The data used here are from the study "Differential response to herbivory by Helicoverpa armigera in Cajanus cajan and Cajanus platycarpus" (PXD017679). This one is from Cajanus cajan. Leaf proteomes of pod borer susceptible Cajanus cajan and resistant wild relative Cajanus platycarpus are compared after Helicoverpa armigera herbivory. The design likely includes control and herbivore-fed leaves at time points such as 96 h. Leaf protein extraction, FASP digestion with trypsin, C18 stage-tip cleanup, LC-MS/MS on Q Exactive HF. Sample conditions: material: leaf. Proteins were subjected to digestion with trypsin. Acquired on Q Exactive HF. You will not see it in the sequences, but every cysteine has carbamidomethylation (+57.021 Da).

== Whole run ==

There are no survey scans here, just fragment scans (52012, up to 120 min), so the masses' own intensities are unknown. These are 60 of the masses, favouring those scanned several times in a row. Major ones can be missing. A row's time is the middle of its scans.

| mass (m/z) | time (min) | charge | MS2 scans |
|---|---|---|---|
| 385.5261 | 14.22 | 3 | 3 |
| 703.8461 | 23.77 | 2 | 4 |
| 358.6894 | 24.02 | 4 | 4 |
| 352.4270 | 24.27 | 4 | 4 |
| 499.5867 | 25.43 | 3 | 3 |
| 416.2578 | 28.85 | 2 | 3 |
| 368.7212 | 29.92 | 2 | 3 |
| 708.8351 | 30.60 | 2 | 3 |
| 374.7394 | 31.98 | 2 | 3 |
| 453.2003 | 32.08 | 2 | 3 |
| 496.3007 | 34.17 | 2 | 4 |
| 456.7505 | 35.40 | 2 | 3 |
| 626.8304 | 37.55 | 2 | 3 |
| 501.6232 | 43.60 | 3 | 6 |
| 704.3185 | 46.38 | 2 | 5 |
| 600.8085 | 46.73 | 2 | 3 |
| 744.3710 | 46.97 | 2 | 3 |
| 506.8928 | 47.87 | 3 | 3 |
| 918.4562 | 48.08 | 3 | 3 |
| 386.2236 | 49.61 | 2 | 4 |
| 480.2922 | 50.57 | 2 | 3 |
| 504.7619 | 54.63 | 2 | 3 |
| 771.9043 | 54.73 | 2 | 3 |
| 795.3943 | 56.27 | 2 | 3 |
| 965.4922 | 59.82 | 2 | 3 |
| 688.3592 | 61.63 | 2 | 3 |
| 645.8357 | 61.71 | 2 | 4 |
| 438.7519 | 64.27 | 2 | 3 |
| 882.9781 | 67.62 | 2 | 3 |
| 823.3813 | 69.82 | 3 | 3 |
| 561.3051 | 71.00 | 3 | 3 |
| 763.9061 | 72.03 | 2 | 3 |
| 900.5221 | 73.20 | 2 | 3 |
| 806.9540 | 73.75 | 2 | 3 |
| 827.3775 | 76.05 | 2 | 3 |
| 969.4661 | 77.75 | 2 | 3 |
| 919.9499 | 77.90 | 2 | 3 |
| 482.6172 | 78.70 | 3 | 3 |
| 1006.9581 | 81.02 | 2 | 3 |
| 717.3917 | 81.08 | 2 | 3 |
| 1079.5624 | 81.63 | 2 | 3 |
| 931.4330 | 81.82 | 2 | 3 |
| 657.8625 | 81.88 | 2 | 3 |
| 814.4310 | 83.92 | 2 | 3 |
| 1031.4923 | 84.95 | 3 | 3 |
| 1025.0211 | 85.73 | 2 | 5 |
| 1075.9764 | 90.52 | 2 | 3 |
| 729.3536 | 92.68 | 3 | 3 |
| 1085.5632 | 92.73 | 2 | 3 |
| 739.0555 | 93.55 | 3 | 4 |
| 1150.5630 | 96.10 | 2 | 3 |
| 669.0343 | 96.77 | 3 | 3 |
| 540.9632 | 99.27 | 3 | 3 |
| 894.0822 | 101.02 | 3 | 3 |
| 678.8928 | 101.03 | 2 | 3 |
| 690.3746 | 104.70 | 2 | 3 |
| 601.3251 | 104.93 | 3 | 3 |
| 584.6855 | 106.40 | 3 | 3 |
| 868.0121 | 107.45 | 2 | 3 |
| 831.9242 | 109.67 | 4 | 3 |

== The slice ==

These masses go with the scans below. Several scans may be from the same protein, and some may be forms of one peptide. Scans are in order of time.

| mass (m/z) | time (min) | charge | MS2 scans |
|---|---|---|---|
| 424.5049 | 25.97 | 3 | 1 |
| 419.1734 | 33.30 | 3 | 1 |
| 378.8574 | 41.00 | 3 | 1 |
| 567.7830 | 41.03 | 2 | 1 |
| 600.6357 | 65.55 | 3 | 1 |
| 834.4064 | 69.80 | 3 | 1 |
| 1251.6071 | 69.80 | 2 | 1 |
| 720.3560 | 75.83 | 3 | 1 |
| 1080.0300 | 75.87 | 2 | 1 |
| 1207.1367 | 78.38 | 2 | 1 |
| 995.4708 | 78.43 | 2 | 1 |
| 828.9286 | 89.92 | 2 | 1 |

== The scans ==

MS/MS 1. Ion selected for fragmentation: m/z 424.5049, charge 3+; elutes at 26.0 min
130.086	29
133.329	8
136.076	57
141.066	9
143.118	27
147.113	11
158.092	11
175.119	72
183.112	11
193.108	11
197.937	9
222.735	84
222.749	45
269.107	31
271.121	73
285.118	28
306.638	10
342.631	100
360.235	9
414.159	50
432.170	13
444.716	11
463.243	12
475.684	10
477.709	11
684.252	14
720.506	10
Proposed peptides: {"HMYHDM[Oxidation]YMK": "low", "HMYHDMYM[Oxidation]K": "low"}
Source protein: Ribosomal protein L19 (KK1_027193, A0A151S861)
Identified fragments (best match):
b_5++: 342.631
imm. Y: 136.076
b_3-H2O: 414.159
b_2: 269.107
y_1-NH3: 130.086
b_4++: 285.118
b_5: 684.252
b_3: 432.170
y_1: 147.113

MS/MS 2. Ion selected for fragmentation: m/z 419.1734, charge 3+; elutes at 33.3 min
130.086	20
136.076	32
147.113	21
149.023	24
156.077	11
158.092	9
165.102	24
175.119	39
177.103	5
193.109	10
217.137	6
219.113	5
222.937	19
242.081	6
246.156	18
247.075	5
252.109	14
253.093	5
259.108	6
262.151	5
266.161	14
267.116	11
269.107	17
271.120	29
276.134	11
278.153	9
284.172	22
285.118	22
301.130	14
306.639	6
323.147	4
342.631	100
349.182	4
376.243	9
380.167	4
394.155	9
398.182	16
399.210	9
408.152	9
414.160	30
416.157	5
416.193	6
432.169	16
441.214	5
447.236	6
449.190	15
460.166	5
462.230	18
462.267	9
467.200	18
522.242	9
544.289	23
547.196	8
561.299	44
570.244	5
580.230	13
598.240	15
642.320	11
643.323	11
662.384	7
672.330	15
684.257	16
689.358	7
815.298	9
Proposed peptides: {"HMYHDMYMK": "very high"}
Source protein: Ribosomal protein L19 (KK1_027193, A0A151S861)
Identified fragments:
b_5++: 342.631
imm. Y: 136.076
b_3-H2O: 414.160
b_4++: 285.118
y_1: 147.113
y_1-NH3: 130.086
b_2: 269.107
b_3: 432.169
b_5: 684.257
b_6: 815.298
b_6++: 408.152
y_2: 278.153
int(MYHD): 547.196
y_3: 441.214
int(YHD): 416.157

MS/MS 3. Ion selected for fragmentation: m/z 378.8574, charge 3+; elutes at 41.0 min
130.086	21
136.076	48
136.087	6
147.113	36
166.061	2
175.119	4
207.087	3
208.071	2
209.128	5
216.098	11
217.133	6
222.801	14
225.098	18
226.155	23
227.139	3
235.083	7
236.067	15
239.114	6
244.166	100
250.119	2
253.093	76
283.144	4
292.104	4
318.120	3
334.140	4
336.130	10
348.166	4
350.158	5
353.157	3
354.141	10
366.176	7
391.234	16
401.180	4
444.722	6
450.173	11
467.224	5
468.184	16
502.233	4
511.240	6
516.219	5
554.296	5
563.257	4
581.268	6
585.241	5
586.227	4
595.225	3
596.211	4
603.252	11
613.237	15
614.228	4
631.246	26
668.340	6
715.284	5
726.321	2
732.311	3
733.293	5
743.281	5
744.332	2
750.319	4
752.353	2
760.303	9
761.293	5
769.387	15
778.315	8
Proposed peptides: {"IDHTNYFPK": "very high"}
Source protein: Isovaleryl-CoA dehydrogenase, mitochondrial (KK1_022114, A0A151TN61)
Identified fragments:
y_2: 244.166
int(DH): 253.093
imm. Y: 136.076
y_1: 147.113
y_2-H2O: 226.155
y_1-NH3: 130.086
int(DH-CO): 225.098
y_3: 391.234
int(DHTN): 468.184
y_6: 769.387
int(TN): 216.098
int(DHT): 354.141
int(DHT-H2O): 336.130
b_3: 366.176
y_8++: 511.240
int(HT): 239.114
y_7-H2O++: 444.722
b_5: 581.268
y_5: 668.340
y_4: 554.296
int(HTNY): 516.219
b_4: 467.224
y_8-H2O++: 502.233
b_5-H2O: 563.257
b_3-H2O: 348.166
int(HTN): 353.157
y_2-NH3: 227.139
b_6-H2O: 726.321
b_6: 744.332

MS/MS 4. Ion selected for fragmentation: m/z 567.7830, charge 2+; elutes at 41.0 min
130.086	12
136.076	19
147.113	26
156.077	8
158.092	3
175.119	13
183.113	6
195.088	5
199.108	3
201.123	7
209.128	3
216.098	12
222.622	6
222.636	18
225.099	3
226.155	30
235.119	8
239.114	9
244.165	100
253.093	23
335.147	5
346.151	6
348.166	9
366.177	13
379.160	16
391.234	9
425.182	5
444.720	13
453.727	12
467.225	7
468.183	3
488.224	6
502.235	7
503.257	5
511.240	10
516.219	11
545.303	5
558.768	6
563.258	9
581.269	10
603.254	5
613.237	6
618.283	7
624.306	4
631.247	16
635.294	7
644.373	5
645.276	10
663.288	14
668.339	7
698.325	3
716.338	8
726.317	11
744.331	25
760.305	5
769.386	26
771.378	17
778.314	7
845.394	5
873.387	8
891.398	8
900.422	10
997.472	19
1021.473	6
The same neutral mass as scan 3, in a different charge state and at about the same time. The peaks in common include that scan's b_5, b_6, y_1, y_2, y_3, y_5, y_6 and y_8++.
Proposed peptides: {"IDHTNYFPK": "very high"}
Source protein: Isovaleryl-CoA dehydrogenase, mitochondrial (KK1_022114, A0A151TN61)
Identified fragments:
y_2: 244.165
y_2-H2O: 226.155
y_6: 769.386
y_1: 147.113
b_6: 744.331
int(DH): 253.093
imm. Y: 136.076
int(TNY): 379.160
y_7-H2O++: 444.720
b_3: 366.177
int(TN): 216.098
y_7++: 453.727
y_1-NH3: 130.086
int(HTNY): 516.219
b_6-H2O: 726.317
b_5: 581.269
y_8++: 511.240
y_3: 391.234
int(HT): 239.114
b_5-H2O: 563.258
b_3-H2O: 348.166
a_6: 716.338
b_7-H2O: 873.387
b_7: 891.398
y_8-H2O++: 502.235
a_2: 201.123
y_5: 668.339
b_4: 467.225
y_8: 1021.473
int(NYF): 425.182
int(DHTN): 468.183
int(DH-CO): 225.099

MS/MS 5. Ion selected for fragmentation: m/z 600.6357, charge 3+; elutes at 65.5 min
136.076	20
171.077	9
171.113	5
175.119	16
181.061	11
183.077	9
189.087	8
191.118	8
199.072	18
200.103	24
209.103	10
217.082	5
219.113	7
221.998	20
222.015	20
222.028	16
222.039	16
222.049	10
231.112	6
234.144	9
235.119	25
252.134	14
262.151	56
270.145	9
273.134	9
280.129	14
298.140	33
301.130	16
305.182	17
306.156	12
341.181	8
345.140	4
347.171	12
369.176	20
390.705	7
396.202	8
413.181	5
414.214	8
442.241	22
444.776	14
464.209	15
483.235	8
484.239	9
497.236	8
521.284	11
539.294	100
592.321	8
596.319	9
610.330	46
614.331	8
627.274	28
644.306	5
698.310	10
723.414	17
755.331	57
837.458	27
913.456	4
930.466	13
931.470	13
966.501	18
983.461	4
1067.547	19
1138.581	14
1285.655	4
Proposed peptides: {"ESVAQFATENIAPHASK": "very high"}
Source protein: Isovaleryl-CoA dehydrogenase, mitochondrial (KK1_022114, A0A151TN61)
Identified fragments:
y_5: 539.294
y_6: 610.330
b_3-H2O: 298.140
y_8: 837.458
int(PH): 235.119
int(AQ): 200.103
y_4: 442.241
b_4-H2O: 369.176
y_10: 1067.547
b_2-H2O: 199.072
y_9: 966.501
y_3: 305.182
y_7: 723.414
y_11: 1138.581
int(AQF): 347.171
int(APH): 306.156
y_5-H2O: 521.284
int(HA): 209.103
y_2: 234.144
y_6-H2O: 592.321
int(FA-CO): 191.118
a_2: 189.087
b_5-H2O: 497.236
int(FA): 219.113
b_6-H2O: 644.306
int(VA): 171.113
b_2: 217.082
int(TEN): 345.140
y_12: 1285.655

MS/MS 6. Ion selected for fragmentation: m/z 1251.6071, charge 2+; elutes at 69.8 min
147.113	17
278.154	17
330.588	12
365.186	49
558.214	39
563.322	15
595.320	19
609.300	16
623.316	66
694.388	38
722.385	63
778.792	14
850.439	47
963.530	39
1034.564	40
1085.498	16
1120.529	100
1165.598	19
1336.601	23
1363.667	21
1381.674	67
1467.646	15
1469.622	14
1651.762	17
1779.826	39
Proposed peptides: {"LISGDHVGALAMSEPNSGSDVVSMK as its M+1 isotope": "high"}
Source protein: Isovaleryl-CoA dehydrogenase, mitochondrial (KK1_022114, A0A151TN61)
Identified fragments:
y_11: 1120.529
b_14: 1381.674
b_6: 623.316
b_7: 722.385
y_3: 365.186
b_9: 850.439
b_11: 1034.564
y_18: 1779.826
int(PNSGSD): 558.214
b_10: 963.530
a_7: 694.388
y_13: 1336.601
b_14-H2O: 1363.667
a_6: 595.320
b_12: 1165.598
y_16: 1651.762
y_1: 147.113
y_2: 278.154
y_22-H2O++: 1085.498
y_14: 1467.646
y_5: 563.322

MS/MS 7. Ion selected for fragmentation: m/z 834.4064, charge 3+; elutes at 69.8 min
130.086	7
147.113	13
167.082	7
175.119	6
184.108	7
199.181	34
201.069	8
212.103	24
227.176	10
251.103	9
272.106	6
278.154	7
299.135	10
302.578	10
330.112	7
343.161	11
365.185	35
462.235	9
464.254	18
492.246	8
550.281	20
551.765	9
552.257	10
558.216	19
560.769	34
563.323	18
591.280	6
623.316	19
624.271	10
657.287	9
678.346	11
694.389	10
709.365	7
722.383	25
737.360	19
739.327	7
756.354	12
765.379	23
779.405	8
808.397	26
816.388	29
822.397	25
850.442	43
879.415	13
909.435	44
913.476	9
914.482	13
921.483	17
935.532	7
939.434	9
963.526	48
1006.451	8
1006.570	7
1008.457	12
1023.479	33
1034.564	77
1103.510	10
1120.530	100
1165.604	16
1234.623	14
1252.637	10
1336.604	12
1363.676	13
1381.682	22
Proposed peptides: {"LISGDHVGALAMSEPNSGSDVVSMK": "very high"}
Source protein: Isovaleryl-CoA dehydrogenase, mitochondrial (KK1_022114, A0A151TN61)
Identified fragments:
y_11: 1120.530
b_11: 1034.564
b_10: 963.526
y_9: 909.435
b_9: 850.442
y_3: 365.185
a_2: 199.181
y_11++: 560.769
y_10: 1023.479
y_8: 822.397
b_7: 722.383
int(PN): 212.103
y_7: 765.379
b_14: 1381.682
b_6: 623.316
int(PNSGSD): 558.216
y_4: 464.254
y_5: 563.323
b_12: 1165.604
b_13-H2O: 1234.623
y_1: 147.113
b_14-H2O: 1363.676
y_13: 1336.604
y_6: 678.346
b_2: 227.176
a_7: 694.389
y_11-NH3: 1103.510
b_13: 1252.637
int(PNS): 299.135
y_11-NH3++: 552.257
y_11-H2O++: 551.765
b_8: 779.405
y_10-NH3: 1006.451
int(PN-CO): 184.108
y_2: 278.154
a_11: 1006.570
y_1-NH3: 130.086
a_10: 935.532

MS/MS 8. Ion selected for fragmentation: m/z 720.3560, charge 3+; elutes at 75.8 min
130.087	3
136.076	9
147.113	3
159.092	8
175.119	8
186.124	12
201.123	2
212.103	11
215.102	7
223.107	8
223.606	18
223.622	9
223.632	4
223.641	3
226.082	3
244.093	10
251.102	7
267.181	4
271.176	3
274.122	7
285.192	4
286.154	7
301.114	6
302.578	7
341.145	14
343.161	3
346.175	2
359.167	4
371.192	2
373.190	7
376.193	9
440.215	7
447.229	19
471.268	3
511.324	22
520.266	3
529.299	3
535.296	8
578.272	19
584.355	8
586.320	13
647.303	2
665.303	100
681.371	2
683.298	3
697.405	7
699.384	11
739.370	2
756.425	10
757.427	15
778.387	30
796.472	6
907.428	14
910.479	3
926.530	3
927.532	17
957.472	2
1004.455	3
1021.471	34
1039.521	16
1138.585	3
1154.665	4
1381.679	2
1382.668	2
Proposed peptides: {"GKVWLDPNEVNEISMANSR": "very high"}
Source protein: Ribosomal protein L19 (KK1_027193, A0A151S861)
Identified fragments:
y_6: 665.303
y_9: 1021.471
y_7: 778.387
y_5: 578.272
y_4: 447.229
b_9: 1039.521
int(PNE): 341.145
y_8: 907.428
b_2: 186.124
b_6: 699.384
int(PN): 212.103
int(NE): 244.093
y_3: 376.193
y_1: 175.119
b_5: 584.355
imm. W: 159.092
int(VW): 286.154
int(LDPN): 440.215
b_3: 285.192
y_3-NH3: 359.167
b_3-H2O: 267.181
y_9-NH3: 1004.455
b_8: 910.479
int(NE-H2O): 226.082
b_9++: 520.266
int(NEV): 343.161
b_10: 1138.585
b_4: 471.268
int(PNEVNE): 683.298
b_13-NH3++: 739.370
b_12: 1381.679
b_6-H2O: 681.371
int(IS): 201.123

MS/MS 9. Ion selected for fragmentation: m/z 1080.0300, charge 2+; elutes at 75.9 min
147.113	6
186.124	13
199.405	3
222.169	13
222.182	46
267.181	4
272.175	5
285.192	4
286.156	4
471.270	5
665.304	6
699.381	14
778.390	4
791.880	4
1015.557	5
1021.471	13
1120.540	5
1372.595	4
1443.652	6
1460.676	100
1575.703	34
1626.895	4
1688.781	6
The same neutral mass as scan 8, at another charge and at about the same time. Recurring here: scan 8's b_2, b_3, b_4, b_6, y_6, y_7 and y_9.
Proposed peptides: {"GKVWLDPNEVNEISMANSR": "very high"}
Source protein: Ribosomal protein L19 (KK1_027193, A0A151S861)
Identified fragments:
y_13: 1460.676
y_14: 1575.703
b_6: 699.381
b_2: 186.124
y_9: 1021.471
y_6: 665.304
y_13-NH3: 1443.652
y_15: 1688.781
y_10: 1120.540
b_4: 471.270
y_7: 778.390
b_3-H2O: 267.181
int(VW): 286.156
b_3: 285.192

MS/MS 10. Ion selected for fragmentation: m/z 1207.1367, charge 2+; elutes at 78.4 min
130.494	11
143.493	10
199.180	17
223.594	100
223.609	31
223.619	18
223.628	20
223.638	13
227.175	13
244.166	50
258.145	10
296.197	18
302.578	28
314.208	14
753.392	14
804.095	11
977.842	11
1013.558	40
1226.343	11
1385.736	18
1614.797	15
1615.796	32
Proposed peptides: none found

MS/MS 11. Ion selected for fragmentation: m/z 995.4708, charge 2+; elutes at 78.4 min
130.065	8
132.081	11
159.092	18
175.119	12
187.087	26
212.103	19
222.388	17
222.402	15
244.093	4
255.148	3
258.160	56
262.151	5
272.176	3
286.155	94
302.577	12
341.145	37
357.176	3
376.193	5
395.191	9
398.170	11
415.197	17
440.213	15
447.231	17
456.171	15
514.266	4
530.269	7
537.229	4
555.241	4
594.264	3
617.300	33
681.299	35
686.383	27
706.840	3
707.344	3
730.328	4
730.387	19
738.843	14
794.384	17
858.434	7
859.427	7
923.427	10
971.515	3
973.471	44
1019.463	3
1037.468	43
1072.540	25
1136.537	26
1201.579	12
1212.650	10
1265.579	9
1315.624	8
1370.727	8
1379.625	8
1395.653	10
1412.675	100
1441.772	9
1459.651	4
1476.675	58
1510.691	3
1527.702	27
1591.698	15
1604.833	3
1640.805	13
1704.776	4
Against scan 8, this peptide measures about 169.12 Da lighter. The peaks in common include scan 8's y_1, y_3 and y_4.
Proposed peptides: {"VWLDPNEVNEISM[Oxidation]ANSR": "very high"}
Source protein: Ribosomal protein L19 (KK1_027193, A0A151S861)
Identified fragments:
y_13-CH4SO: 1412.675
b_2: 286.155
y_13: 1476.675
a_2: 258.160
y_9-CH4SO: 973.471
y_9: 1037.468
int(PNE): 341.145
y_6: 681.299
y_6-CH4SO: 617.300
y_14-CH4SO: 1527.702
y_10: 1136.537
y_10-CH4SO: 1072.540
int(PN): 212.103
y_7-CH4SO: 730.387
imm. W: 159.092
y_4: 447.231
int(WLD): 415.197
y_7: 794.384
int(LDPN): 440.213
y_14: 1591.698
int(DPNE): 456.171
y_13++: 738.843
y_1: 175.119
y_11-CH4SO: 1201.579
y_8: 923.427
y_11: 1265.579
y_12-CH4SO: 1315.624
y_12: 1379.625
y_5-CH4SO: 530.269
y_8-CH4SO: 859.427
y_3: 376.193
y_2: 262.151
y_13-NH3: 1459.651
y_15: 1704.776
int(NE): 244.093
b_4: 514.266
y_13-NH3++: 730.328
y_13-CH4SO++ isotope: 707.344
y_13-CH4SO++: 706.840
y_5: 594.264
y_9-H2O: 1019.463
int(NEI): 357.176

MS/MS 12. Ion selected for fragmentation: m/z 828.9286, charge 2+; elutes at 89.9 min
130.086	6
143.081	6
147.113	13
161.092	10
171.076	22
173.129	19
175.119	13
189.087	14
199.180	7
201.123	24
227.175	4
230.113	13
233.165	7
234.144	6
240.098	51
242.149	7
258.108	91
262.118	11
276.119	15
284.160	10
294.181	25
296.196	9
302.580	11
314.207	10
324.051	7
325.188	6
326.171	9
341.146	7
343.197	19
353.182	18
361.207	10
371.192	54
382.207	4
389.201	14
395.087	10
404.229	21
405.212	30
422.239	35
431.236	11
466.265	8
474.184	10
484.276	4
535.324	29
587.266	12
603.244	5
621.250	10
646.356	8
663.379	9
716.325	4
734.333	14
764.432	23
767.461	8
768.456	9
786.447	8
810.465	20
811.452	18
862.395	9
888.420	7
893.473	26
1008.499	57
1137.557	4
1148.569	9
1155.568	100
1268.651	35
Proposed peptides: {"STSLLFDETQIQFK": "very high"}
Source protein: Isovaleryl-CoA dehydrogenase, mitochondrial (KK1_022114, A0A151TN61)
Identified fragments:
y_9: 1155.568
b_3-H2O: 258.108
y_8: 1008.499
b_4-H2O: 371.192
y_10: 1268.651
y_3: 422.239
y_3-NH3: 405.212
y_4: 535.324
y_7: 893.473
y_2: 294.181
int(SL): 201.123
y_6: 764.432
b_2-H2O: 171.076
y_3-H2O: 404.229
int(SL-CO): 173.129
int(TQI): 343.197
b_3: 276.119
b_2: 189.087
b_4: 389.201
y_1: 147.113
int(TQ): 230.113
int(DETQ): 474.184
a_2: 161.092
int(SLL): 314.207
a_4: 361.207
y_5: 663.379
int(SLL-H2O): 296.196
y_5-NH3: 646.356
int(QI): 242.149
int(LL-CO): 199.180
int(TQI-H2O): 325.188
y_1-NH3: 130.086
int(LL): 227.175
y_9-H2O: 1137.557
b_5-H2O: 484.276

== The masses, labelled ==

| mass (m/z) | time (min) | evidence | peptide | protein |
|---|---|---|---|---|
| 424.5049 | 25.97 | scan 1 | HMYHDM[Oxidation]YMK (site uncertain) | Ribosomal protein L19 (A0A151S861) |
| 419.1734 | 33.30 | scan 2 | HMYHDMYMK | Ribosomal protein L19 (A0A151S861) |
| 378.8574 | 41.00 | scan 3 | IDHTNYFPK | Isovaleryl-CoA dehydrogenase, mitochondrial (A0A151TN61) |
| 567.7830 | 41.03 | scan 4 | IDHTNYFPK | Isovaleryl-CoA dehydrogenase, mitochondrial (A0A151TN61) |
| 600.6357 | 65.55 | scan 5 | ESVAQFATENIAPHASK | Isovaleryl-CoA dehydrogenase, mitochondrial (A0A151TN61) |
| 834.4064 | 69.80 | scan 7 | LISGDHVGALAMSEPNSGSDVVSMK | Isovaleryl-CoA dehydrogenase, mitochondrial (A0A151TN61) |
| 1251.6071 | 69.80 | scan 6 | LISGDHVGALAMSEPNSGSDVVSMK as its M+1 isotope | Isovaleryl-CoA dehydrogenase, mitochondrial (A0A151TN61) |
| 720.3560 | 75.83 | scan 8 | GKVWLDPNEVNEISMANSR | Ribosomal protein L19 (A0A151S861) |
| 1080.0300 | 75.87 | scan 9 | GKVWLDPNEVNEISMANSR | Ribosomal protein L19 (A0A151S861) |
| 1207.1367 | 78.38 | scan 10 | unknown | - |
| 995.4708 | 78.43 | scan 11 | VWLDPNEVNEISM[Oxidation]ANSR | Ribosomal protein L19 (A0A151S861) |
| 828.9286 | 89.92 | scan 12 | STSLLFDETQIQFK | Isovaleryl-CoA dehydrogenase, mitochondrial (A0A151TN61) |

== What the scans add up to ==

- Scans 1, 2, 8, 9 and 11: 3 peptides of Ribosomal protein L19 (KK1_027193, A0A151S861). These scans cover residues 20-38 and 118-126 of its 205 residues.
- Scans 3, 4, 5, 6, 7 and 12: 4 peptides of Isovaleryl-CoA dehydrogenase, mitochondrial (KK1_022114, A0A151TN61). These scans cover residues 27-66 and 143-167 of its 410 residues.